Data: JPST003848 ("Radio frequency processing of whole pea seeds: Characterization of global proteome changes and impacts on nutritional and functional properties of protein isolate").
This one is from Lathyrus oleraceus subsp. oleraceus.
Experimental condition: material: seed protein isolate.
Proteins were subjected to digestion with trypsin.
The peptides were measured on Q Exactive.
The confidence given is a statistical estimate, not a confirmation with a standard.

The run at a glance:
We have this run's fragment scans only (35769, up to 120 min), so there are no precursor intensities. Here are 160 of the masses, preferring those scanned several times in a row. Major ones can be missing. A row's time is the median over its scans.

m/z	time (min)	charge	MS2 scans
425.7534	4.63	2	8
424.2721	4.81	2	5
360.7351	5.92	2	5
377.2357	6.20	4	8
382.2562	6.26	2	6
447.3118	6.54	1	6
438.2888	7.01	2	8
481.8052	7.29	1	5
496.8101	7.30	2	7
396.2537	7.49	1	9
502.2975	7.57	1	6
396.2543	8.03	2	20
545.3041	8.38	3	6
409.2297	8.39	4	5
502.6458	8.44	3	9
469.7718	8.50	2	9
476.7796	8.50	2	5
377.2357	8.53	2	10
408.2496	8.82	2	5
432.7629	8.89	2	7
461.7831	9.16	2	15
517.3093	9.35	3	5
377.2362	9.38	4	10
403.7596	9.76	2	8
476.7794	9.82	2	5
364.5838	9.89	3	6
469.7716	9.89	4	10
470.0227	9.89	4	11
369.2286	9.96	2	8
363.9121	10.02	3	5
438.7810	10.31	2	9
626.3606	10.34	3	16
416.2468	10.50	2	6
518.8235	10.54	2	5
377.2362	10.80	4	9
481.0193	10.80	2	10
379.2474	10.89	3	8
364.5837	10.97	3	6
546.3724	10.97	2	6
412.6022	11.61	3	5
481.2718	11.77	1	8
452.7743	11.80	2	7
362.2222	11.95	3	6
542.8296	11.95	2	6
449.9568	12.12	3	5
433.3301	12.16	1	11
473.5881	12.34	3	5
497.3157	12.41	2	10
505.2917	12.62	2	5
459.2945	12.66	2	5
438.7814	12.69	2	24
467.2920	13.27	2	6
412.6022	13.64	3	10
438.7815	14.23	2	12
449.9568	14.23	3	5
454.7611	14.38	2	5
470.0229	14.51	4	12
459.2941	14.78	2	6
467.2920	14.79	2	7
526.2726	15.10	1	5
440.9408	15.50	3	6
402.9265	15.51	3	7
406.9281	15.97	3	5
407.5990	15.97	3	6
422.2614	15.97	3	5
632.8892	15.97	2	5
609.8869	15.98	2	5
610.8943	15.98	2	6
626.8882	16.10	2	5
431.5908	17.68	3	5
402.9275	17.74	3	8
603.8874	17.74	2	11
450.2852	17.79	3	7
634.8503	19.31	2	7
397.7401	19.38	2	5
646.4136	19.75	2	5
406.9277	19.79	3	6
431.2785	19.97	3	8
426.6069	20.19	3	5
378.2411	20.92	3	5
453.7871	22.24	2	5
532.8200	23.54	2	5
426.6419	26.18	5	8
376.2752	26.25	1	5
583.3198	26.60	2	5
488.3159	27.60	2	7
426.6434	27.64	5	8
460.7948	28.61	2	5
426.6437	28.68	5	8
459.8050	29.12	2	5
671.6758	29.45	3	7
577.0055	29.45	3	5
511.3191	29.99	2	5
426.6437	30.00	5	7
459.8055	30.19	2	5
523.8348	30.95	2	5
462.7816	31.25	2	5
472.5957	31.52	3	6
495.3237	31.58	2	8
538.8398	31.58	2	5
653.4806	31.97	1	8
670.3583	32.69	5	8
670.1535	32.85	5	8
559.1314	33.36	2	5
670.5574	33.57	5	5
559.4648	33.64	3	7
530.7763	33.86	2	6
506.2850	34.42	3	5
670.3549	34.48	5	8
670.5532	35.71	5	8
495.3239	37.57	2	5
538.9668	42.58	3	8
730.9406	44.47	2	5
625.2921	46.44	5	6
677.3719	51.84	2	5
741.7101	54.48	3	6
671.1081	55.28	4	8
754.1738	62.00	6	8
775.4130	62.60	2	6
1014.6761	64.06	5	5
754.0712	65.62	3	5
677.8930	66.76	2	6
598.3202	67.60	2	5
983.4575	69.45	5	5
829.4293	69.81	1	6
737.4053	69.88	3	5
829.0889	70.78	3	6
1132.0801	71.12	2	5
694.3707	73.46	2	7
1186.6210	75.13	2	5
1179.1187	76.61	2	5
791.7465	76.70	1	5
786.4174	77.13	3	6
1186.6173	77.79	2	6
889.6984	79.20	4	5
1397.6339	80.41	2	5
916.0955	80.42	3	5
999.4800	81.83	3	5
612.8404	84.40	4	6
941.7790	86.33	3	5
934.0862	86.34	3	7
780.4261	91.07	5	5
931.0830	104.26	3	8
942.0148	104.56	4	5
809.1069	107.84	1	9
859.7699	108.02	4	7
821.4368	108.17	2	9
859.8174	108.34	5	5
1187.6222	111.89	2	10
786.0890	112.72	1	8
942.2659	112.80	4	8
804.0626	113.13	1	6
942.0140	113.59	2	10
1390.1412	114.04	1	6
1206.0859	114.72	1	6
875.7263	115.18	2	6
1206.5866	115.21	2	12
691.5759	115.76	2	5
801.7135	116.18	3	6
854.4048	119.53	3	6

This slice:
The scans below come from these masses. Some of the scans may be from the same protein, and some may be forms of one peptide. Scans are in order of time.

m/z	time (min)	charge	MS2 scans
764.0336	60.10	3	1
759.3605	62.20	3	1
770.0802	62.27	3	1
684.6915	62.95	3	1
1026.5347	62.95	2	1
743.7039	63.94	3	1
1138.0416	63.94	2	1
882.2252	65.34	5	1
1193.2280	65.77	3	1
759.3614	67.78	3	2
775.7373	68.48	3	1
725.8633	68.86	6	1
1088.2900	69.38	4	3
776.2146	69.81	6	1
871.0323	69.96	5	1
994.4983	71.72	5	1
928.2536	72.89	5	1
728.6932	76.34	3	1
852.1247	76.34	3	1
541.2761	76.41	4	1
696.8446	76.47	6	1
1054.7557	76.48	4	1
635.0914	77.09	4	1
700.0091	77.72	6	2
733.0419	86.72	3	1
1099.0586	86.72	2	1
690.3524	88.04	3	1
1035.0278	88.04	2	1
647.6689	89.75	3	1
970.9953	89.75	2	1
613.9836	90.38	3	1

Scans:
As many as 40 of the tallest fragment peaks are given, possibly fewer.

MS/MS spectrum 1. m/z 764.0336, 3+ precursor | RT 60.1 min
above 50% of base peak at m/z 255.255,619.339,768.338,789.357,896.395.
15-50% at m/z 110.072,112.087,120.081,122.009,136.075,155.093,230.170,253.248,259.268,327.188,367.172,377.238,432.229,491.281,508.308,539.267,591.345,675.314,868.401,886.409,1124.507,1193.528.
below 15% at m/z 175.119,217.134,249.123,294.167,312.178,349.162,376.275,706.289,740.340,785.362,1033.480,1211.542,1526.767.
Fragment annotation:
175.12 → y1 +R
312.18 → y2 +H
377.24 → b1 +[+229.1629]-F
491.28 → b2 +N
619.34 → b3 +Q
768.34 → b4 +C[+45.9877]
896.40 → b5 +Q
1124.51 → b7 +LD
294.17 → y2-H2O
591.35 → a3
740.34 → a4
868.40 → a5
110.07 → imm. H
112.09 → imm. R-NH3
120.08 → imm. F
230.17 → intact tag
Matches:
  [+229.1629]-FNQC[+45.9877]QLDTIN[+0.9840]ALEPDHR (low)
  [+229.1629]-FNQC[+45.9877]QLDTINALEPDHR via the M+1 peak (very low)
Either deamidation, or the instrument picked a heavier isotope.

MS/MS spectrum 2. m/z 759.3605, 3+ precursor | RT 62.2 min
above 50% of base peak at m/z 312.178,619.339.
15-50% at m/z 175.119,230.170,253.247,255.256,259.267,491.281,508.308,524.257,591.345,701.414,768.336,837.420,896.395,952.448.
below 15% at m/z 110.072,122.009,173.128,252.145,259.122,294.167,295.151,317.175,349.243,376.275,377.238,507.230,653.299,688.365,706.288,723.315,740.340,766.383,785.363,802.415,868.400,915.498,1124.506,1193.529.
Fragment annotation:
175.12 → y1 +R
312.18 → y2 +H
524.26 → y4 +PD
653.30 → y5 +E
766.38 → y6 +L
837.42 → y7 +A
952.45 → y8 +N[+0.9840]
377.24 → b1 +[+229.1629]-F
491.28 → b2 +N
619.34 → b3 +Q
768.34 → b4 +C[+45.9877]
896.40 → b5 +Q
1124.51 → b7 +LD
294.17 → y2-H2O
295.15 → y2-NH3
507.23 → y4-NH3
1193.53 → b8-H2O
349.24 → a1
591.35 → a3
740.34 → a4
868.40 → a5
110.07 → imm. H
230.17 → intact tag
Matches:
  [+229.1629]-FNQC[+45.9877]QLDSIN[+0.9840]ALEPDHR (high)

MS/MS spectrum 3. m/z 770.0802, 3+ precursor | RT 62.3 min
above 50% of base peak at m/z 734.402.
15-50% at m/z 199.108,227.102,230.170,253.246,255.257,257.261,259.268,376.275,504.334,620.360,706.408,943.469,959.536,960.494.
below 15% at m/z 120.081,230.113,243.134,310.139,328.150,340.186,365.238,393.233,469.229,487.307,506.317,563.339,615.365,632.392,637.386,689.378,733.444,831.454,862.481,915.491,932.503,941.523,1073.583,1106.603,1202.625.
Fragment annotation:
376.28 → y1 +K[TMT6plex]
504.33 → y2 +Q
632.39 → y3 +Q
733.44 → y4 +T
862.48 → y5 +E
959.54 → y6 +P
1106.60 → y7 +F
393.23 → b1 +[TMT6plex]-Y
506.32 → b2 +L
563.34 → b3 +G
620.36 → b4 +G
734.40 → b5 +N
831.45 → b6 +P
960.49 → b7 +E
1073.58 → b8 +I
1202.63 → b9 +E
487.31 → y2-NH3
615.37 → y3-NH3
941.52 → y6-H2O
943.47 → b7-NH3
365.24 → a1
706.41 → a5
932.50 → a7
199.11 → internal PE-CO
227.10 → internal PE
230.11 → internal TQ
243.13 → internal EI
310.14 → internal PET-H2O
328.15 → internal PET
340.19 → internal PEI
469.23 → internal PEIE
120.08 → imm. F
230.17 → intact tag
Matches:
  [TMT6plex]-YLGGNPEIEFPETQQK[TMT6plex] (very high)

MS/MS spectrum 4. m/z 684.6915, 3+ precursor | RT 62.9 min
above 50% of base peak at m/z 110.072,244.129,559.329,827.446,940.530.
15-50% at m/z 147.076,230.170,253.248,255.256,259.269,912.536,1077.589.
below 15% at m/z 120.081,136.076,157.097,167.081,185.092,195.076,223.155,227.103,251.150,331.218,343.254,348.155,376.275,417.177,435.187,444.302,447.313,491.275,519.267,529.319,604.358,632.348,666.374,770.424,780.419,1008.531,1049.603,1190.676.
Fragment annotation:
147.08 → y1 +Q
244.13 → y2 +P
331.22 → b1 +[TMT6plex]-T
444.30 → b2 +I
559.33 → b3 +D
770.42 → b5 +PN
827.45 → b6 +G
940.53 → b7 +L
1077.59 → b8 +H
1190.68 → b9 +L
227.10 → y2-NH3
912.54 → a7
157.10 → internal PS-CO
167.08 → internal PS-H2O
185.09 → internal PS
223.16 → internal LH-CO
251.15 → internal LH
348.16 → internal PSY
435.19 → internal PSYS
519.27 → internal PNGLH
632.35 → internal PNGLHL
110.07 → imm. H
136.08 → imm. Y
230.17 → intact tag
Matches:
  [TMT6plex]-TIDPNGLHLPSYSPSPQ (very high)

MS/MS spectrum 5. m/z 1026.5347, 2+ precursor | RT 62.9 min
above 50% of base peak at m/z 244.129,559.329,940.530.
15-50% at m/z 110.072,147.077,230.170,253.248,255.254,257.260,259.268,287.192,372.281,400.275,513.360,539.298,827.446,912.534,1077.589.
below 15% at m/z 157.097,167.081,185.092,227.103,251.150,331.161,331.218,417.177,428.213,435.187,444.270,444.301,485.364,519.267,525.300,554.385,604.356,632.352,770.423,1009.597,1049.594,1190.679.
The same neutral mass as scan 4, in a different charge state and at about the same time. The peaks in common include that scan's b3, b5, b6, b7, b8, b9, y1 and y2.
Fragment annotation:
147.08 → y1 +Q
244.13 → y2 +P
331.16 → y3 +S
428.21 → y4 +P
331.22 → b1 +[TMT6plex]-T
444.30 → b2 +I
559.33 → b3 +D
770.42 → b5 +PN
827.45 → b6 +G
940.53 → b7 +L
1077.59 → b8 +H
539.30 → b8^2
1190.68 → b9 +L
227.10 → y2-NH3
912.53 → a7
1049.59 → a8
157.10 → internal PS-CO
167.08 → internal PS-H2O
185.09 → internal PS
251.15 → internal LH
435.19 → internal PSYS
519.27 → internal PNGLH
632.35 → internal PNGLHL
110.07 → imm. H
230.17 → intact tag
Matches:
  [TMT6plex]-TIDPNGLHLPSYSPSPQ (very high)

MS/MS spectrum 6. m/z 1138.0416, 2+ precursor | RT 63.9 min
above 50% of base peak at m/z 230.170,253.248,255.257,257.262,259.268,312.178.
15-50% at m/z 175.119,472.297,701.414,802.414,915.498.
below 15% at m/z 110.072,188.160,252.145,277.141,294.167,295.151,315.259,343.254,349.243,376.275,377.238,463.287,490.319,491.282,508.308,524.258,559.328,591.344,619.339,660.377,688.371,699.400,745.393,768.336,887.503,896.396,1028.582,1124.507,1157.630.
Compared with scan 2, this peptide measures about 0.99 Da lighter. Recurring here: that scan's b2, b3, b4, b5, b7, y1, y2 and y4.
Fragment annotation:
175.12 → y1 +R
312.18 → y2 +H
524.26 → y4 +PD
377.24 → b1 +[+229.1629]-F
491.28 → b2 +N
619.34 → b3 +Q
768.34 → b4 +C[+45.9877]
896.40 → b5 +Q
1124.51 → b7 +LD
294.17 → y2-H2O
295.15 → y2-NH3
349.24 → a1
463.29 → a2
591.34 → a3
110.07 → imm. H
230.17 → intact tag
Matches:
  [+229.1629]-FNQC[+45.9877]QLDSINALEPDHR (high)

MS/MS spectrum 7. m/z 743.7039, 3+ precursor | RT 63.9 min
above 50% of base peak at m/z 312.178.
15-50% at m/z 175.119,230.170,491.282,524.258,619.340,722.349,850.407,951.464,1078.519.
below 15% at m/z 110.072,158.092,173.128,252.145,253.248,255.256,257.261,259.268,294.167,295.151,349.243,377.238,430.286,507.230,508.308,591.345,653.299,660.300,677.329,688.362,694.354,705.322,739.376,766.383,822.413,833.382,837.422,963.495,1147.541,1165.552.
Against scan 6, the neutral mass is about 45.98 Da lighter. The peaks in common include that scan's b1, b2, b3, y1, y2 and y4. Moved by the same mass: that scan's b4 to 722.35, b5 to 850.41, b7 to 1078.52.
Fragment annotation:
175.12 → y1 +R
312.18 → y2 +H
524.26 → y4 +PD
653.30 → y5 +E
766.38 → y6 +L
837.42 → y7 +A
951.46 → y8 +N
377.24 → b1 +[+229.1629]-F
491.28 → b2 +N
619.34 → b3 +Q
722.35 → b4 +C
850.41 → b5 +Q
963.50 → b6 +L
1078.52 → b7 +D
1165.55 → b8 +S
158.09 → y1-NH3
294.17 → y2-H2O
295.15 → y2-NH3
507.23 → y4-NH3
705.32 → b4-NH3
833.38 → b5-NH3
1147.54 → b8-H2O
349.24 → a1
591.35 → a3
694.35 → a4
822.41 → a5
110.07 → imm. H
230.17 → intact tag
Matches:
  [+229.1629]-FNQCQLDSINALEPDHR (high)

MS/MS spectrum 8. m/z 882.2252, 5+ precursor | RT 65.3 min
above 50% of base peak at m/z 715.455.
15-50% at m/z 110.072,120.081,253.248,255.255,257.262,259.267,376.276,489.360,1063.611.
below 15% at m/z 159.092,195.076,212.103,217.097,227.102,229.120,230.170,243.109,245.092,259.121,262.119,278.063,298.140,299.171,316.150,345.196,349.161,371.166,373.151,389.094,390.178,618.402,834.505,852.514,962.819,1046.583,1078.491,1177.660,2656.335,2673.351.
Fragment annotation:
376.28 → y1 +K[+229.1629]
489.36 → y2 +L
618.40 → y3 +E
715.46 → y4 +P
852.51 → y5 +H
1063.61 → y7 +PN
1177.66 → y8 +N
2673.35 → y21
262.12 → b2 +FN
390.18 → b3 +Q
834.51 → y5-H2O
1046.58 → y7-NH3
2656.34 → y21-NH3
245.09 → b2-NH3
373.15 → b3-NH3
212.10 → internal NP
227.10 → internal EP
229.12 → internal LD
243.11 → internal NQ
278.06 → internal QC[+45.9877]
298.14 → internal LDS-H2O
299.17 → internal INA
316.15 → internal LDS
349.16 → internal PNH
110.07 → imm. H
120.08 → imm. F
159.09 → imm. W
230.17 → intact tag
Matches:
  FNQC[+45.9877]QLDSINALEPDHRVESEAGLTETWNPNHPELK[+229.1629] (high)

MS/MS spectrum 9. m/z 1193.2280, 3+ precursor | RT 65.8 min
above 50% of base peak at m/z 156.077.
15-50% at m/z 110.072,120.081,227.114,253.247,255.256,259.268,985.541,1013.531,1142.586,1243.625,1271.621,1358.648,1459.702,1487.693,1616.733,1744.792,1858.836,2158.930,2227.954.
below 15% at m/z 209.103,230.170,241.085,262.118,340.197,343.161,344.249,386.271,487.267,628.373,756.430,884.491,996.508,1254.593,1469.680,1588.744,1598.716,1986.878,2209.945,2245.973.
Fragment annotation:
156.08 → y1 +H
227.11 → y2 +A
340.20 → y3 +L
487.27 → y4 +F
386.27 → b1 +[TMT6plex]-R
628.37 → b4 +GGQ
756.43 → b5 +Q
884.49 → b6 +Q
1013.53 → b7 +E
1271.62 → b9 +EE
1358.65 → b10 +S
1487.69 → b11 +E
1616.73 → b12 +E
1744.79 → b13 +Q
1858.84 → b14 +N
2158.93 → b17 +EGN
2245.97 → b18 +S
209.10 → y2-H2O
996.51 → b7-NH3
1254.59 → b9-NH3
1469.68 → b11-H2O
1598.72 → b12-H2O
2227.95 → b18-H2O
985.54 → a7
1243.63 → a9
1459.70 → a11
1588.74 → a12
262.12 → internal FN
343.16 → internal NVE
110.07 → imm. H
120.08 → imm. F
230.17 → intact tag
Matches:
  [TMT6plex]-RGGQQQEEESEEQNEGNSVLSGFNVEFLAH (very high)

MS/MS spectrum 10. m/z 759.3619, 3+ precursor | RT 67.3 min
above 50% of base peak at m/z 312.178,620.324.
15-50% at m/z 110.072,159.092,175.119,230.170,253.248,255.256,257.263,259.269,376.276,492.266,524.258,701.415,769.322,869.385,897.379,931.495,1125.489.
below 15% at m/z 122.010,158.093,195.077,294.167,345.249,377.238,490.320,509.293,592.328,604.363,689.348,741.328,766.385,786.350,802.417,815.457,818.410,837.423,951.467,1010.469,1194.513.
The same precursor as scan 2, but 5 min later. A modification may sit on another residue here, which would move the fragments between the two sites. The peaks in common include scan 2's b1, y1, y2, y4, y6 and y7.
Fragment annotation:
175.12 → y1 +R
312.18 → y2 +H
524.26 → y4 +PD
766.39 → y6 +LE
837.42 → y7 +A
951.47 → y8 +N
377.24 → b1 +[+229.1629]-F
492.27 → b2 +N[+0.9840]
620.32 → b3 +Q
769.32 → b4 +C[+45.9877]
897.38 → b5 +Q
1010.47 → b6 +L
1125.49 → b7 +D
158.09 → y1-NH3
294.17 → y2-H2O
1194.51 → b8-H2O
592.33 → a3
741.33 → a4
869.39 → a5
110.07 → imm. H
230.17 → intact tag
Matches:
  [+229.1629]-FN[+0.9840]QC[+45.9877]QLDSINALEPDHR (high)

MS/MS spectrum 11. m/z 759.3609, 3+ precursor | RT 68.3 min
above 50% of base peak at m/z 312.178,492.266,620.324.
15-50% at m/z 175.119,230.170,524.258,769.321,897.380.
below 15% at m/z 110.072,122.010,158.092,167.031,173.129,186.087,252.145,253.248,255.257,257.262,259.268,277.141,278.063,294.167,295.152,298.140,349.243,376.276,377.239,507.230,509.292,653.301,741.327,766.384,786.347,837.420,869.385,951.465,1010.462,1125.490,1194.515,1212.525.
Same precursor as scan 2, but 6 min later. A modification may sit on another residue here, which would move the fragments between the two sites. Recurring here: that scan's b1, y1, y2, y4, y5, y6 and y7.
Fragment annotation:
175.12 → y1 +R
312.18 → y2 +H
524.26 → y4 +PD
653.30 → y5 +E
766.38 → y6 +L
837.42 → y7 +A
951.47 → y8 +N
377.24 → b1 +[+229.1629]-F
492.27 → b2 +N[+0.9840]
620.32 → b3 +Q
769.32 → b4 +C[+45.9877]
897.38 → b5 +Q
1010.46 → b6 +L
1125.49 → b7 +D
1212.53 → b8 +S
158.09 → y1-NH3
294.17 → y2-H2O
295.15 → y2-NH3
507.23 → y4-NH3
1194.52 → b8-H2O
349.24 → a1
741.33 → a4
869.39 → a5
186.09 → internal NA
278.06 → internal QC[+45.9877]
110.07 → imm. H
230.17 → intact tag
Matches:
  [+229.1629]-FN[+0.9840]QC[+45.9877]QLDSINALEPDHR (high)

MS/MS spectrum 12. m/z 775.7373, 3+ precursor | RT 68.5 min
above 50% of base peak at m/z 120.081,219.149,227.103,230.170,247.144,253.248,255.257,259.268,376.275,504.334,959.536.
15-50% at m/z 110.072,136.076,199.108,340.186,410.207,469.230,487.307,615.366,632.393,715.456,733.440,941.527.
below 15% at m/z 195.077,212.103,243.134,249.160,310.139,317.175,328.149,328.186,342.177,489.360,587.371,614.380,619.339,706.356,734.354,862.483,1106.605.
Relative to scan 3, the neutral mass is about 16.97 Da heavier. Shared peaks include that scan's y1, y2, y3, y4, y5, y6 and y7. Shifted by that mass: scan 3's b1 to 410.21 (b3 here).
Fragment annotation:
376.28 → y1 +K[TMT6plex]
504.33 → y2 +Q
632.39 → y3 +Q
733.44 → y4 +T
862.48 → y5 +E
959.54 → y6 +P
1106.61 → y7 +F
247.14 → b2 +VF
410.21 → b3 +Y
487.31 → y2-NH3
614.38 → y3-H2O
615.37 → y3-NH3
941.53 → y6-H2O
734.35 → b7-NH3
219.15 → a2
199.11 → internal PE-CO
212.10 → internal NP
227.10 → internal PE
243.13 → internal EI
310.14 → internal PET-H2O
328.15 → internal PET
340.19 → internal PEI
342.18 → internal LGGN
469.23 → internal PEIE
120.08 → imm. F
136.08 → imm. Y
230.17 → intact tag
Matches:
  VFYLGGNPEIEFPETQQK[TMT6plex] (very high)

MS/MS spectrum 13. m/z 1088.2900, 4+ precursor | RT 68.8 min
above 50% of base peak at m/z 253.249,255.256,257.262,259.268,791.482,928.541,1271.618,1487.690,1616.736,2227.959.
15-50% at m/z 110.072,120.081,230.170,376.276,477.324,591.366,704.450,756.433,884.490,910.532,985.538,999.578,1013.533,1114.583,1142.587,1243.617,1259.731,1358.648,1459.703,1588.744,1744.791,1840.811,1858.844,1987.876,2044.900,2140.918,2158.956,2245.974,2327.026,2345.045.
Against scan 9, this peptide measures about 772.47 Da heavier. Recurring here: that scan's b9, b10, b11, b12, b13, b14, b17 and b18. Shifted by that mass: that scan's y1 to 928.54 (y6 here), y2 to 999.58 (y7 here), y4 to 1259.73 (y9 here).
Fragment annotation:
376.28 → y1 +K[TMT6plex]
477.32 → y2 +T
591.37 → y3 +N
704.45 → y4 +L
791.48 → y5 +S
928.54 → y6 +H
999.58 → y7 +A
1259.73 → y9 +FL
756.43 → b5
884.49 → b6 +Q
1013.53 → b7 +E
1271.62 → b9 +EE
1358.65 → b10 +S
1487.69 → b11 +E
1616.74 → b12 +E
1744.79 → b13 +Q
1858.84 → b14 +N
1987.88 → b15 +E
2044.90 → b16 +G
2158.96 → b17 +N
2245.97 → b18 +S
2345.05 → b19 +V
910.53 → y6-H2O
1840.81 → b14-H2O
2140.92 → b17-H2O
2227.96 → b18-H2O
2327.03 → b19-H2O
985.54 → a7
1243.62 → a9
1459.70 → a11
1588.74 → a12
110.07 → imm. H
120.08 → imm. F
230.17 → intact tag
Matches:
  [TMT6plex]-RGGQQQEEESEEQNEGNSVLSGFNVEFLAHSLNTK[TMT6plex] (very high)

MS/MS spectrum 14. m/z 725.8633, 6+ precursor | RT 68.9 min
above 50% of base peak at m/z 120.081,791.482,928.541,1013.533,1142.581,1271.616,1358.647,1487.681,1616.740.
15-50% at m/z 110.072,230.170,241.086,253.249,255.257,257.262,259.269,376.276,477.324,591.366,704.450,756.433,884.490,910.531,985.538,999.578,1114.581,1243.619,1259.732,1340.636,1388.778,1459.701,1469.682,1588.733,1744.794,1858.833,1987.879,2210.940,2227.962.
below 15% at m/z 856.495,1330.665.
Same neutral mass as scan 13, at another charge and at about the same time. The peaks in common include that scan's y1, y2, y3, y4, y5, y6, y7 and y9.
Fragment annotation:
376.28 → y1 +K[TMT6plex]
477.32 → y2 +T
591.37 → y3 +N
704.45 → y4 +L
791.48 → y5 +S
928.54 → y6 +H
999.58 → y7 +A
1259.73 → y9 +FL
1388.78 → y10 +E
756.43 → b5
884.49 → b6 +Q
1013.53 → b7 +E
1142.58 → b8 +E
1271.62 → b9 +E
1358.65 → b10 +S
1487.68 → b11 +E
1616.74 → b12 +E
1744.79 → b13 +Q
1858.83 → b14 +N
1987.88 → b15 +E
910.53 → y6-H2O
1340.64 → b10-H2O
1469.68 → b11-H2O
2227.96 → b18-H2O
856.50 → a6
985.54 → a7
1114.58 → a8
1243.62 → a9
1459.70 → a11
1588.73 → a12
110.07 → imm. H
120.08 → imm. F
230.17 → intact tag
Matches:
  [TMT6plex]-RGGQQQEEESEEQNEGNSVLSGFNVEFLAHSLNTK[TMT6plex] (very high)

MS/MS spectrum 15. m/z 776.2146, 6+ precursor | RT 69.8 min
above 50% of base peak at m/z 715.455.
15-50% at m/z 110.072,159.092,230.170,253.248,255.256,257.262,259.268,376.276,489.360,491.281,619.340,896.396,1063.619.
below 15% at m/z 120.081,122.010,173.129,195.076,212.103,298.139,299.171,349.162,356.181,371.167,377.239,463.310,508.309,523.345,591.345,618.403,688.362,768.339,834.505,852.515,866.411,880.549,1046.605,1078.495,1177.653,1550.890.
Fragment annotation:
376.28 → y1 +K[+229.1629]
489.36 → y2 +L
618.40 → y3 +E
715.46 → y4 +P
852.52 → y5 +H
1063.62 → y7 +PN
1177.65 → y8 +N
377.24 → b1 +[+229.1629]-F
491.28 → b2 +N
619.34 → b3 +Q
768.34 → b4 +C[+45.9877]
896.40 → b5 +Q
834.51 → y5-H2O
591.35 → a3
212.10 → internal NP
349.16 → internal PNH
110.07 → imm. H
120.08 → imm. F
159.09 → imm. W
230.17 → intact tag
Matches:
  [+229.1629]-FNQC[+45.9877]QLDTIN[+0.9840]ALEPDHRVESEAGLTETWNPNHPELK[+229.1629] via the M+1 peak (moderate)
  [+229.1629]-FNQC[+45.9877]QLDTINALEPDHRVESEAGLTETWNPNHPELK[+229.1629] via the M+2 peak (very low)
Either deamidation, or the instrument picked a heavier isotope.

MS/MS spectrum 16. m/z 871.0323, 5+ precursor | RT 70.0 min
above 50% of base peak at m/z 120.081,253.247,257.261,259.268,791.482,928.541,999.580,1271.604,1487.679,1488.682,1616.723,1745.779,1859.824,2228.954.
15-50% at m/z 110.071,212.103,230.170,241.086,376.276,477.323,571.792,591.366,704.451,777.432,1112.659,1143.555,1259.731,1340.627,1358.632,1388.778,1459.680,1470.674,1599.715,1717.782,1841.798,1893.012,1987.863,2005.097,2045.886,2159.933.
Fragment annotation:
376.28 → y1 +K[TMT6plex]
477.32 → y2 +T
591.37 → y3 +N
704.45 → y4 +L
791.48 → y5 +S
928.54 → y6 +H
999.58 → y7 +A
1112.66 → y8 +L
1259.73 → y9 +F
1388.78 → y10 +E
1893.01 → y15
571.79 → b8^2
1271.60 → b9 +E
1358.63 → b10 +S
1487.68 → b11 +E
1616.72 → b12 +E
1987.86 → b15 +QNE
1340.63 → b10-H2O
1470.67 → b11-NH3
1599.72 → b12-NH3
1841.80 → b14-NH3
2228.95 → b18-NH3
110.07 → imm. H
120.08 → imm. F
230.17 → intact tag
1488.68 → b11+i
Matches:
  [TMT6plex]-RGGQQQEEESEEQNEGNSVLSGFNVEFLAHSLNTK[TMT6plex] via the M+1 peak (low)
  [TMT6plex]-RGGQQQEEESEEQN[Deamidated]EGNSVLSGFNVEFLAHSLNTK[TMT6plex] (very low)
  [TMT6plex]-RGGQQQEEESEEQNEGN[Deamidated]SVLSGFNVEFLAHSLNTK[TMT6plex] (very low)
  [TMT6plex]-RGGQQQEEESEEQ[Deamidated]NEGNSVLSGFNVEFLAHSLNTK[TMT6plex] (very low)

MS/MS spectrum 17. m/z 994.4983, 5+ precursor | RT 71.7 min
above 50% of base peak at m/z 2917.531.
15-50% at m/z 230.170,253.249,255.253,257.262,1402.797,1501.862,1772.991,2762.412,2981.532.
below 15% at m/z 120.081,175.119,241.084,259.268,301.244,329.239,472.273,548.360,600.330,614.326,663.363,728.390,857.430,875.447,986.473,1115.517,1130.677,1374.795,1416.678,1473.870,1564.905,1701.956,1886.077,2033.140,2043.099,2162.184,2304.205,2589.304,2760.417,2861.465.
Fragment annotation:
548.36 → y3 +TAK[TMT6plex]
1564.91 → y10
1701.96 → y11 +H
1772.99 → y12 +A
1886.08 → y13 +L
2033.14 → y14 +F
2162.18 → y15 +E
472.27 → b3 +[TMT6plex]-GGQ
600.33 → b4 +Q
728.39 → b5 +Q
857.43 → b6 +E
986.47 → b7 +E
1115.52 → b8 +E
120.08 → imm. F
230.17 → intact tag
Matches:
  [TMT6plex]-GGQQQEEESEEQNEGNSVLSGFNVEFLAHSLNTK[TMT6plex]EDTAK[TMT6plex] via the M+1 peak (moderate)

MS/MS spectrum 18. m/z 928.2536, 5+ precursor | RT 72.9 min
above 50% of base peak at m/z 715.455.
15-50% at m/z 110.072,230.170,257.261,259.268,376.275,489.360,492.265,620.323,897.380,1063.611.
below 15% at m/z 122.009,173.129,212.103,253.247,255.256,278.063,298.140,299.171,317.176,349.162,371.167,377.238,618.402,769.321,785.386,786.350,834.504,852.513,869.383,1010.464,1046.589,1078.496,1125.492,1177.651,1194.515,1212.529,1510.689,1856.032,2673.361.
Against scan 8, this peptide measures about 230.14 Da heavier. Shared peaks include that scan's y1, y2, y3, y4, y5, y7, y8 and y21. Shifted by that mass: that scan's b2 to 492.27, b3 to 620.32.
Fragment annotation:
376.28 → y1 +K[+229.1629]
489.36 → y2 +L
618.40 → y3 +E
715.46 → y4 +P
852.51 → y5 +H
1063.61 → y7 +PN
1177.65 → y8 +N
2673.36 → y21
377.24 → b1 +[+229.1629]-F
492.27 → b2 +N[+0.9840]
620.32 → b3 +Q
769.32 → b4 +C[+45.9877]
897.38 → b5 +Q
1010.46 → b6 +L
1125.49 → b7 +D
1212.53 → b8 +S
1510.69 → b11 +INA
834.50 → y5-H2O
1046.59 → y7-NH3
1194.52 → b8-H2O
869.38 → a5
212.10 → internal NP
278.06 → internal QC[+45.9877]
299.17 → internal INA
349.16 → internal PNH
110.07 → imm. H
230.17 → intact tag
Matches:
  [+229.1629]-FN[+0.9840]QC[+45.9877]QLDSINALEPDHRVESEAGLTETWNPNHPELK[+229.1629] (high)

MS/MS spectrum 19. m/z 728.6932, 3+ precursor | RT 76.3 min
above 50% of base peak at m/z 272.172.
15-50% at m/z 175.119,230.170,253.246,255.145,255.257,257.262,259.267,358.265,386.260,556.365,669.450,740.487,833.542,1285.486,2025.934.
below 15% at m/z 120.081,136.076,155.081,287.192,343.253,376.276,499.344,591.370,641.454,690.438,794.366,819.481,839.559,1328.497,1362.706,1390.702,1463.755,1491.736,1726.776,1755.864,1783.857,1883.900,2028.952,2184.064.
Fragment annotation:
175.12 → y1 +R
272.17 → y2 +P
794.37 → y6
287.19 → b1 +[+229.1629]-G
386.26 → b2 +V
499.34 → b3 +L
556.37 → b4 +G
669.45 → b5 +L
740.49 → b6 +A
839.56 → b7 +V
1390.70 → b12
1783.86 → b15 +TYE
255.15 → y2-NH3
1328.50 → y11-NH3
358.27 → a2
641.45 → a5
1362.71 → a12
1755.86 → a15
2184.06 → precursor
155.08 → internal PG
136.08 → imm. Y
230.17 → intact tag
Matches:
  [TMT6plex]-GVLGLAVPGC[Methylthio]PETYEEPR with a sodium ion in place of a proton (+21.982 Da); the site is not settled (low)

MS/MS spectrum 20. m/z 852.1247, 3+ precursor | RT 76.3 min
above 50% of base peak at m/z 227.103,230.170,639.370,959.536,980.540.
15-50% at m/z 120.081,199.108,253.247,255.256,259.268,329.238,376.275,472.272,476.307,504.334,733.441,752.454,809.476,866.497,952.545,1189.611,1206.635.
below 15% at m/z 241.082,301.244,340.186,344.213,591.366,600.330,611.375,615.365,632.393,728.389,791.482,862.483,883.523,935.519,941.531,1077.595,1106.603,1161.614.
Relative to scan 12, this peptide measures about 229.16 Da heavier. Shared peaks include that scan's y1, y2, y3, y4, y5, y6 and y7. Shifted by that mass: scan 12's b2 to 476.31, b3 to 639.37.
Fragment annotation:
376.28 → y1 +K[TMT6plex]
504.33 → y2 +Q
632.39 → y3 +Q
733.44 → y4 +T
862.48 → y5 +E
959.54 → y6 +P
1106.60 → y7 +F
329.24 → b1 +[TMT6plex]-V
476.31 → b2 +F
639.37 → b3 +Y
752.45 → b4 +L
809.48 → b5 +G
866.50 → b6 +G
980.54 → b7 +N
1077.60 → b8 +P
1206.64 → b9 +E
615.37 → y3-NH3
941.53 → y6-H2O
1189.61 → b9-NH3
301.24 → a1
611.38 → a3
952.55 → a7
199.11 → internal PE-CO
227.10 → internal PE
340.19 → internal PEI
120.08 → imm. F
230.17 → intact tag
Matches:
  [TMT6plex]-VFYLGGNPEIEFPETQQK[TMT6plex] (very high)

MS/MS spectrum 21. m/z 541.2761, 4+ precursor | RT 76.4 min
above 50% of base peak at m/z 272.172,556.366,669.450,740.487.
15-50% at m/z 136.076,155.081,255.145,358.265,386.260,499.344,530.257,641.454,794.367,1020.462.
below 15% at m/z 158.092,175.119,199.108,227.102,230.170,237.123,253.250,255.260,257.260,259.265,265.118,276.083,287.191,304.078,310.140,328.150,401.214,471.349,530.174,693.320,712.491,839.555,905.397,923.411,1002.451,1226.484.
Fragment annotation:
175.12 → y1 +R
272.17 → y2 +P
401.21 → y3 +E
530.26 → y4 +E
693.32 → y5 +Y
794.37 → y6 +T
923.41 → y7 +E
1020.46 → y8 +P
1226.48 → y10 +GC[+45.9877]
287.19 → b1 +[+229.1629]-G
386.26 → b2 +V
499.34 → b3 +L
556.37 → b4 +G
669.45 → b5 +L
740.49 → b6 +A
839.56 → b7 +V
158.09 → y1-NH3
255.15 → y2-NH3
905.40 → y7-H2O
1002.45 → y8-H2O
358.27 → a2
471.35 → a3
641.45 → a5
712.49 → a6
155.08 → internal PG
199.11 → internal PE-CO
227.10 → internal PE
237.12 → internal TY-CO
265.12 → internal TY
304.08 → internal PGC[+45.9877]
310.14 → internal PET-H2O
328.15 → internal PET
530.17 → internal PGC[+45.9877]PE
136.08 → imm. Y
230.17 → intact tag
Matches:
  [+229.1629]-GVLGLAVPGC[+45.9877]PETYEEPR (high)

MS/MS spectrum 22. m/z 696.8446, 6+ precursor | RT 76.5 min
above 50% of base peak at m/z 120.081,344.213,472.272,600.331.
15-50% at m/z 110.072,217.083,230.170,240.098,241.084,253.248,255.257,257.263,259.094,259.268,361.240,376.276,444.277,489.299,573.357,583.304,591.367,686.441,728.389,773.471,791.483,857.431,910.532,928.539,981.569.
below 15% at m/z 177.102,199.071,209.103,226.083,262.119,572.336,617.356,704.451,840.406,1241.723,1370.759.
Fragment annotation: nothing assigned
Matches: none found

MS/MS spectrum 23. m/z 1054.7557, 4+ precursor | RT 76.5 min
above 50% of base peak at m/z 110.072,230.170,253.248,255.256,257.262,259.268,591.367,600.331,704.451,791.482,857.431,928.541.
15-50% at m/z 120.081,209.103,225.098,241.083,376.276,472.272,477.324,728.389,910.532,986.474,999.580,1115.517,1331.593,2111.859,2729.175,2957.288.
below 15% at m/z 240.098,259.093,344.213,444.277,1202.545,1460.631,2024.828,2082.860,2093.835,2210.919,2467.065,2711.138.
Compared with scan 13, this peptide measures about 134.14 Da lighter. Recurring here: scan 13's y1, y2, y3, y4, y5, y6 and y7. Shifted by that mass: that scan's b17 to 2024.83 (b16 here), b18 to 2111.86 (b17 here), b19 to 2210.92 (b18 here).
Fragment annotation:
376.28 → y1 +K[TMT6plex]
477.32 → y2 +T
591.37 → y3 +N
704.45 → y4 +L
791.48 → y5 +S
928.54 → y6 +H
999.58 → y7 +A
344.21 → b2 +[TMT6plex]-GG
472.27 → b3 +Q
600.33 → b4 +Q
728.39 → b5 +Q
857.43 → b6 +E
986.47 → b7 +E
1115.52 → b8 +E
1202.55 → b9 +S
1331.59 → b10 +E
1460.63 → b11 +E
2024.83 → b16
2111.86 → b17 +S
2210.92 → b18 +V
2729.18 → b23
2957.29 → b25 +VE
910.53 → y6-H2O
2093.84 → b17-H2O
444.28 → a3
209.10 → internal AH
225.10 → internal HS
241.08 → internal EE-H2O
259.09 → internal EE
110.07 → imm. H
120.08 → imm. F
230.17 → intact tag
Matches:
  [TMT6plex]-GGQQQEEESEEQNEGNSVLSGFNVEFLAHSLNTK[TMT6plex] + a sodium ion in place of a proton (+21.982 Da) (site open) (high)

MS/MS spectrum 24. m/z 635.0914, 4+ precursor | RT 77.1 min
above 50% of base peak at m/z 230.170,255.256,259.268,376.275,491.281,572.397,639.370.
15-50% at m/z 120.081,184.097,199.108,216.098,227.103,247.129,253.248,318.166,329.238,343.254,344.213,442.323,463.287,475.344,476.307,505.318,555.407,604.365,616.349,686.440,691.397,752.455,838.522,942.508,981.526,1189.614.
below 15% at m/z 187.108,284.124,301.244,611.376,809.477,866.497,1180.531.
Fragment annotation:
376.28 → y1 +K[TMT6plex]
942.51 → y6
329.24 → b1 +[TMT6plex]-V
476.31 → b2 +F
639.37 → b3 +Y
752.46 → b4 +L
809.48 → b5 +G
866.50 → b6 +G
1189.61 → b9-NH3
301.24 → a1
611.38 → a3
120.08 → imm. F
230.17 → intact tag
Matches:
  [TMT6plex]-VFYLGGNPEIEFPETQQ[Ammonia-loss]K[TMT6plex] (very low)
  [TMT6plex]-VFYLGGNPEIEFPETQ[Ammonia-loss]QK[TMT6plex] (very low)
  [TMT6plex]-VFYLGGN[Ammonia-loss]PEIEFPETQQK[TMT6plex] (very low)
The fragments leave the site open.

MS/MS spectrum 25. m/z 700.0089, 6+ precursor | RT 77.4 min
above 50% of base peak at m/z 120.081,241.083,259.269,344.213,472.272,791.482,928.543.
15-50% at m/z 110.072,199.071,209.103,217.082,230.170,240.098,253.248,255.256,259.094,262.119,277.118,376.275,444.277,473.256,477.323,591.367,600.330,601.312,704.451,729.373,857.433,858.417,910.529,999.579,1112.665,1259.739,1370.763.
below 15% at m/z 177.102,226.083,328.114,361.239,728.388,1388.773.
Fragment annotation:
376.28 → y1 +K[TMT6plex]
477.32 → y2 +T
591.37 → y3 +N
704.45 → y4 +L
791.48 → y5 +S
928.54 → y6 +H
999.58 → y7 +A
1112.67 → y8 +L
1259.74 → y9 +F
1388.77 → y10 +E
344.21 → b2 +[TMT6plex]-GG
472.27 → b3 +Q
600.33 → b4 +Q
728.39 → b5 +Q
857.43 → b6 +E
910.53 → y6-H2O
1370.76 → y10-H2O
444.28 → a3
199.07 → internal ES-H2O
209.10 → internal AH
217.08 → internal ES
241.08 → internal EE-H2O
259.09 → internal EE
262.12 → internal FN
277.12 → internal EF
110.07 → imm. H
120.08 → imm. F
230.17 → intact tag
Matches:
  [TMT6plex]-GGQQQEEESEEQN[Deamidated]EGNSVLSGFNVEFLAHSLNTK[TMT6plex] (very low)
  [TMT6plex]-GGQQQEEESEEQNEGN[Deamidated]SVLSGFNVEFLAHSLNTK[TMT6plex] (very low)
  [TMT6plex]-GGQQQEEESEEQNEGNSVLSGFNVEFLAHSLNTK[TMT6plex] via the M+1 peak (very low)
  [TMT6plex]-GGQQQEEESEEQNEGNSVLSGFN[Deamidated]VEFLAHSLNTK[TMT6plex] (very low)

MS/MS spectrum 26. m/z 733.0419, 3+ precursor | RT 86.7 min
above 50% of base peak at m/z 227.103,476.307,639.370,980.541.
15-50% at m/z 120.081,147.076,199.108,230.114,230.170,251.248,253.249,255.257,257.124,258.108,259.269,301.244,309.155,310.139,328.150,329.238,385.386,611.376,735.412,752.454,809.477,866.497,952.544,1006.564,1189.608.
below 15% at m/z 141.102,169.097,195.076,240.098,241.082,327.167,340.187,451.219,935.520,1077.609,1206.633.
Relative to scan 20, the neutral mass is about 357.25 Da lighter. Recurring here: scan 20's b1, b2, b3, b4, b5, b6, b7 and b9.
Fragment annotation:
147.08 → y1 +Q
329.24 → b1 +[TMT6plex]-V
476.31 → b2 +F
639.37 → b3 +Y
752.45 → b4 +L
809.48 → b5 +G
866.50 → b6 +G
980.54 → b7 +N
1206.63 → b9 +PE
257.12 → y2-H2O
258.11 → y2-NH3
1189.61 → b9-NH3
301.24 → a1
611.38 → a3
952.54 → a7
199.11 → internal PE-CO
227.10 → internal PE
230.11 → internal TQ
310.14 → internal PET-H2O
328.15 → internal PET
340.19 → internal PEI
120.08 → imm. F
230.17 → intact tag
Matches:
  [TMT6plex]-VFYLGGNPEIEFPETQQ (very high)

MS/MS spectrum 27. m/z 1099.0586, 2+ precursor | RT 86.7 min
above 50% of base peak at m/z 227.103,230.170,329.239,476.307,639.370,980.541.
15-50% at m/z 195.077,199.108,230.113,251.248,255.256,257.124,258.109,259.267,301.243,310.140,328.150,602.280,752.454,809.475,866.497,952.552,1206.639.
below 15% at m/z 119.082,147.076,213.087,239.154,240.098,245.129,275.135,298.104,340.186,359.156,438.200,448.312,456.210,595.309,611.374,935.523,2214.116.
Same neutral mass as scan 26, in a different charge state and at about the same time. Recurring here: scan 26's b2, b3, b4, b5, b6, b7, b9 and y1.
Fragment annotation:
147.08 → y1 +Q
275.14 → y2 +Q
602.28 → y5 +PET
329.24 → b1 +[TMT6plex]-V
476.31 → b2 +F
639.37 → b3 +Y
752.45 → b4 +L
809.48 → b5 +G
866.50 → b6 +G
980.54 → b7 +N
1206.64 → b9 +PE
257.12 → y2-H2O
258.11 → y2-NH3
359.16 → y3-NH3
301.24 → a1
448.31 → a2
611.37 → a3
952.55 → a7
199.11 → internal PE-CO
227.10 → internal PE
230.11 → internal TQ
245.13 → internal FP
310.14 → internal PET-H2O
328.15 → internal PET
340.19 → internal PEI
456.21 → internal PETQ
230.17 → intact tag
Matches:
  [TMT6plex]-VFYLGGNPEIEFPETQQ (very high)

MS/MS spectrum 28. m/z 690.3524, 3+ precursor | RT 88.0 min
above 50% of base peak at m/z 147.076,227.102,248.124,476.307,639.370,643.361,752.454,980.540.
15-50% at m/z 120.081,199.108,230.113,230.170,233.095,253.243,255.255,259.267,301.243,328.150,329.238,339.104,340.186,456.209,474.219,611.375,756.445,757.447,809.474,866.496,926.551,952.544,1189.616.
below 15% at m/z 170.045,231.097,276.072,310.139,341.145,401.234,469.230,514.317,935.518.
Against scan 27, this peptide measures about 128.07 Da lighter. Recurring here: scan 27's b1, b2, b3, b4, b5, b6, b7 and y1. Shifted by that mass: that scan's y5 to 474.22 (y4 here).
Fragment annotation:
147.08 → y1 +Q
248.12 → y2 +T
474.22 → y4 +PE
329.24 → b1 +[TMT6plex]-V
476.31 → b2 +F
639.37 → b3 +Y
752.45 → b4 +L
809.47 → b5 +G
866.50 → b6 +G
980.54 → b7 +N
230.11 → y2-H2O
231.10 → y2-NH3
456.21 → y4-H2O
1189.62 → b9-NH3
301.24 → a1
611.38 → a3
952.54 → a7
199.11 → internal PE-CO
227.10 → internal PE
310.14 → internal PET-H2O
328.15 → internal PET
340.19 → internal PEI
341.15 → internal NPE
469.23 → internal PEIE
120.08 → imm. F
230.17 → intact tag
Matches:
  [TMT6plex]-VFYLGGNPEIEFPETQ (very high)

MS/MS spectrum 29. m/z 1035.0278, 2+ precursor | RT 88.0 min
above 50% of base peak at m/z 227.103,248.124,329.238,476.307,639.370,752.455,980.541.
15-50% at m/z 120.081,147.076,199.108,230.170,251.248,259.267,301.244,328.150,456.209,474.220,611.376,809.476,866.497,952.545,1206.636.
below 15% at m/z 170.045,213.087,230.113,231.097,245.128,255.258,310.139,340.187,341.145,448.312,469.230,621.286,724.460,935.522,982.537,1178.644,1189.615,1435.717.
Same neutral mass as scan 28, in a different charge state and at about the same time. Shared peaks include scan 28's b3, b4, b5, b6, b7, y1, y2 and y4.
Fragment annotation:
147.08 → y1 +Q
248.12 → y2 +T
474.22 → y4 +PE
621.29 → y5 +F
329.24 → b1 +[TMT6plex]-V
476.31 → b2 +F
639.37 → b3 +Y
752.46 → b4 +L
809.48 → b5 +G
866.50 → b6 +G
980.54 → b7 +N
1206.64 → b9 +PE
230.11 → y2-H2O
231.10 → y2-NH3
456.21 → y4-H2O
1189.62 → b9-NH3
301.24 → a1
448.31 → a2
611.38 → a3
724.46 → a4
952.55 → a7
1178.64 → a9
199.11 → internal PE-CO
227.10 → internal PE
245.13 → internal FP
310.14 → internal PET-H2O
328.15 → internal PET
340.19 → internal PEI
341.15 → internal NPE
469.23 → internal PEIE
120.08 → imm. F
230.17 → intact tag
Matches:
  [TMT6plex]-VFYLGGNPEIEFPETQ (very high)

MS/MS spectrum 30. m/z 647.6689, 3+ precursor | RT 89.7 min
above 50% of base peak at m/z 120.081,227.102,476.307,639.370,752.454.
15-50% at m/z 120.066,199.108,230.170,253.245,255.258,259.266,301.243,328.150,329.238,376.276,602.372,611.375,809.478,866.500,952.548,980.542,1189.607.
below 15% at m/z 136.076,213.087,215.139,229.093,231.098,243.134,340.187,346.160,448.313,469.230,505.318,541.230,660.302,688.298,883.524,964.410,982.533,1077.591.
Compared with scan 28, this peptide measures about 128.05 Da lighter. Recurring here: that scan's b1, b2, b3, b4, b5, b6 and b7. Shifted by that mass: scan 28's y4 to 346.16 (y3 here).
Fragment annotation:
120.07 → y1 +T
346.16 → y3 +PE
329.24 → b1 +[TMT6plex]-V
476.31 → b2 +F
639.37 → b3 +Y
752.45 → b4 +L
809.48 → b5 +G
866.50 → b6 +G
980.54 → b7 +N
1077.59 → b8 +P
231.10 → y2-H2O
328.15 → y3-H2O
1189.61 → b9-NH3
301.24 → a1
448.31 → a2
611.38 → a3
952.55 → a7
199.11 → internal PE-CO
215.14 → internal EI-CO
227.10 → internal PE
229.09 → internal GGN
243.13 → internal EI
340.19 → internal PEI
469.23 → internal PEIE
120.08 → imm. F
136.08 → imm. Y
230.17 → intact tag
Matches:
  [TMT6plex]-VFYLGGNPEIEFPET (very high)

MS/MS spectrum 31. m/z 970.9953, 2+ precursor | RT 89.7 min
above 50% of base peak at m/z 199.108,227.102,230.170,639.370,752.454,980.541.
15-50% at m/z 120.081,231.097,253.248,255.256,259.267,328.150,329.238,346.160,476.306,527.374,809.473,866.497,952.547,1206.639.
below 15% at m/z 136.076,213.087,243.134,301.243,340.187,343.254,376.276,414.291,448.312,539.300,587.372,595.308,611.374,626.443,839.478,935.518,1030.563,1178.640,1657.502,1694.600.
The same neutral mass as scan 30, at another charge and at about the same time. The peaks in common include scan 30's b1, b2, b3, b4, b5, b6, b7 and y3.
Fragment annotation:
346.16 → y3 +PET
329.24 → b1 +[TMT6plex]-V
476.31 → b2 +F
639.37 → b3 +Y
752.45 → b4 +L
809.47 → b5 +G
866.50 → b6 +G
980.54 → b7 +N
1206.64 → b9 +PE
231.10 → y2-H2O
328.15 → y3-H2O
301.24 → a1
448.31 → a2
611.37 → a3
952.55 → a7
1178.64 → a9
199.11 → internal PE-CO
227.10 → internal PE
243.13 → internal EI
340.19 → internal PEI
120.08 → imm. F
136.08 → imm. Y
230.17 → intact tag
Matches:
  [TMT6plex]-VFYLGGNPEIEFPET (very high)

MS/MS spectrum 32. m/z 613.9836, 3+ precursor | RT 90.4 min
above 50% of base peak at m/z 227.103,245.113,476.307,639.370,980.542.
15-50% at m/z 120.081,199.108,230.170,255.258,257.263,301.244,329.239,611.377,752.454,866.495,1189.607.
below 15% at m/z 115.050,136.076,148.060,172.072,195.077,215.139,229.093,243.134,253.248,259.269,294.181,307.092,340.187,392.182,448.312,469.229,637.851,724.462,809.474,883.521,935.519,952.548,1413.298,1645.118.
Relative to scan 31, this peptide measures about 101.05 Da lighter. Recurring here: scan 31's b1, b2, b3, b4, b5, b6 and b7. Moved by the same mass: scan 31's y3 to 245.11 (y2 here).
Fragment annotation:
148.06 → y1 +E
245.11 → y2 +P
392.18 → y3 +F
329.24 → b1 +[TMT6plex]-V
476.31 → b2 +F
639.37 → b3 +Y
752.45 → b4 +L
809.47 → b5 +G
866.50 → b6 +G
980.54 → b7 +N
227.10 → y2-H2O
1189.61 → b9-NH3
301.24 → a1
448.31 → a2
611.38 → a3
724.46 → a4
952.55 → a7
115.05 → internal GG
172.07 → internal GN
215.14 → internal EI-CO
229.09 → internal GGN
243.13 → internal EI
340.19 → internal PEI
469.23 → internal PEIE
120.08 → imm. F
136.08 → imm. Y
230.17 → intact tag
Matches:
  [TMT6plex]-VFYLGGNPEIEFPE (very high)

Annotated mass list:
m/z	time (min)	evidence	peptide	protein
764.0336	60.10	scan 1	[+229.1629]-FNQC[+45.9877]QLDTIN[+0.9840]ALEPDHR (uncertain)	a variant or close relative of Cupin type-1 domain-containing protein (A0A9D4W9W0), if the peptide is right
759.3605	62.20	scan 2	[+229.1629]-FNQC[+45.9877]QLDSIN[+0.9840]ALEPDHR	Cupin type-1 domain-containing protein (A0A9D4W9W0)
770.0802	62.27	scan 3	[TMT6plex]-YLGGNPEIEFPETQQK[TMT6plex]	Cupin type-1 domain-containing protein (A0A9D4W9W0)
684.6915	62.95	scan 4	[TMT6plex]-TIDPNGLHLPSYSPSPQ	Cupin type-1 domain-containing protein (A0A9D4W9W0)
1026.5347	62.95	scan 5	[TMT6plex]-TIDPNGLHLPSYSPSPQ	Cupin type-1 domain-containing protein (A0A9D4W9W0)
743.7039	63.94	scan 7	[+229.1629]-FNQCQLDSINALEPDHR	Cupin type-1 domain-containing protein (A0A9D4W9W0)
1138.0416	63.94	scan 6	[+229.1629]-FNQC[+45.9877]QLDSINALEPDHR	Cupin type-1 domain-containing protein (A0A9D4W9W0)
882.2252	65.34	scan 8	FNQC[+45.9877]QLDSINALEPDHRVESEAGLTETWNPNHPELK[+229.1629]	Cupin type-1 domain-containing protein (A0A9D4W9W0)
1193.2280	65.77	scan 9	[TMT6plex]-RGGQQQEEESEEQNEGNSVLSGFNVEFLAH	Cupin type-1 domain-containing protein (A0A9D4W9W0)
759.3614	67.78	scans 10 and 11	[+229.1629]-FN[+0.9840]QC[+45.9877]QLDSINALEPDHR	Cupin type-1 domain-containing protein (A0A9D4W9W0)
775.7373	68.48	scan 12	VFYLGGNPEIEFPETQQK[TMT6plex]	Cupin type-1 domain-containing protein (A0A9D4W9W0)
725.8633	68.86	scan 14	[TMT6plex]-RGGQQQEEESEEQNEGNSVLSGFNVEFLAHSLNTK[TMT6plex]	Cupin type-1 domain-containing protein (A0A9D4W9W0)
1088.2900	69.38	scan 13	[TMT6plex]-RGGQQQEEESEEQNEGNSVLSGFNVEFLAHSLNTK[TMT6plex]	Cupin type-1 domain-containing protein (A0A9D4W9W0)
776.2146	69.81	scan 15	[+229.1629]-FNQC[+45.9877]QLDTIN[+0.9840]ALEPDHRVESEAGLTETWNPNHPELK[+229.1629] via the M+1 peak (uncertain)	a variant or close relative of Cupin type-1 domain-containing protein (A0A9D4W9W0)
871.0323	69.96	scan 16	[TMT6plex]-RGGQQQEEESEEQNEGNSVLSGFNVEFLAHSLNTK[TMT6plex] via the M+1 peak (modification uncertain)	Cupin type-1 domain-containing protein (A0A9D4W9W0)
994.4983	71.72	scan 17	[TMT6plex]-GGQQQEEESEEQNEGNSVLSGFNVEFLAHSLNTK[TMT6plex]EDTAK[TMT6plex] via the M+1 peak (uncertain)	Cupin type-1 domain-containing protein (A0A9D4W9W0), if the peptide is right
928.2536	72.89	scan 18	[+229.1629]-FN[+0.9840]QC[+45.9877]QLDSINALEPDHRVESEAGLTETWNPNHPELK[+229.1629]	Cupin type-1 domain-containing protein (A0A9D4W9W0)
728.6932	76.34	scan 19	[TMT6plex]-GVLGLAVPGC[Methylthio]PETYEEPR with a sodium ion in place of a proton (+21.982 Da); the site is not settled (only a guess)	Cupin type-1 domain-containing protein (A0A9D4W9W0), if the peptide is right
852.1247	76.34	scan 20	[TMT6plex]-VFYLGGNPEIEFPETQQK[TMT6plex]	Cupin type-1 domain-containing protein (A0A9D4W9W0)
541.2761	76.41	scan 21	[+229.1629]-GVLGLAVPGC[+45.9877]PETYEEPR	Cupin type-1 domain-containing protein (A0A9D4W9W0)
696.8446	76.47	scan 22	unlabelled	-
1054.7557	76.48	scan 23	[TMT6plex]-GGQQQEEESEEQNEGNSVLSGFNVEFLAHSLNTK[TMT6plex] with a sodium ion in place of a proton (+21.982 Da); the site is not settled	Cupin type-1 domain-containing protein (A0A9D4W9W0)
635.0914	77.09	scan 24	[TMT6plex]-VFYLGGNPEIEFPETQQ[Ammonia-loss]K[TMT6plex] (only a guess)	Cupin type-1 domain-containing protein (A0A9D4W9W0), if the peptide is right
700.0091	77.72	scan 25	[TMT6plex]-GGQQQEEESEEQN[Deamidated]EGNSVLSGFNVEFLAHSLNTK[TMT6plex] (only a guess)	Cupin type-1 domain-containing protein (A0A9D4W9W0), if the peptide is right
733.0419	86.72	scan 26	[TMT6plex]-VFYLGGNPEIEFPETQQ	Cupin type-1 domain-containing protein (A0A9D4W9W0)
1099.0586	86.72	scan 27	[TMT6plex]-VFYLGGNPEIEFPETQQ	Cupin type-1 domain-containing protein (A0A9D4W9W0)
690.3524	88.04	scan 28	[TMT6plex]-VFYLGGNPEIEFPETQ	Cupin type-1 domain-containing protein (A0A9D4W9W0)
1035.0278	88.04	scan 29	[TMT6plex]-VFYLGGNPEIEFPETQ	Cupin type-1 domain-containing protein (A0A9D4W9W0)
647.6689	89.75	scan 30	[TMT6plex]-VFYLGGNPEIEFPET	Cupin type-1 domain-containing protein (A0A9D4W9W0)
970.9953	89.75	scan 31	[TMT6plex]-VFYLGGNPEIEFPET	Cupin type-1 domain-containing protein (A0A9D4W9W0)
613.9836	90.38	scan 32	[TMT6plex]-VFYLGGNPEIEFPE	Cupin type-1 domain-containing protein (A0A9D4W9W0)

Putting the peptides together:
- Scans 2, 3, 4, 5, 6, 7, 8, 9, 10, 11, 12, 13, 14, 15, 16, 18, 20, 21, 23, 26, 27, 28, 29, 30, 31 and 32: 14 peptides of Cupin type-1 domain-containing protein (KIW84_063801, A0A9D4W9W0) or of its close relatives. Scans 1, 17, 19, 24 and 25 may belong here too.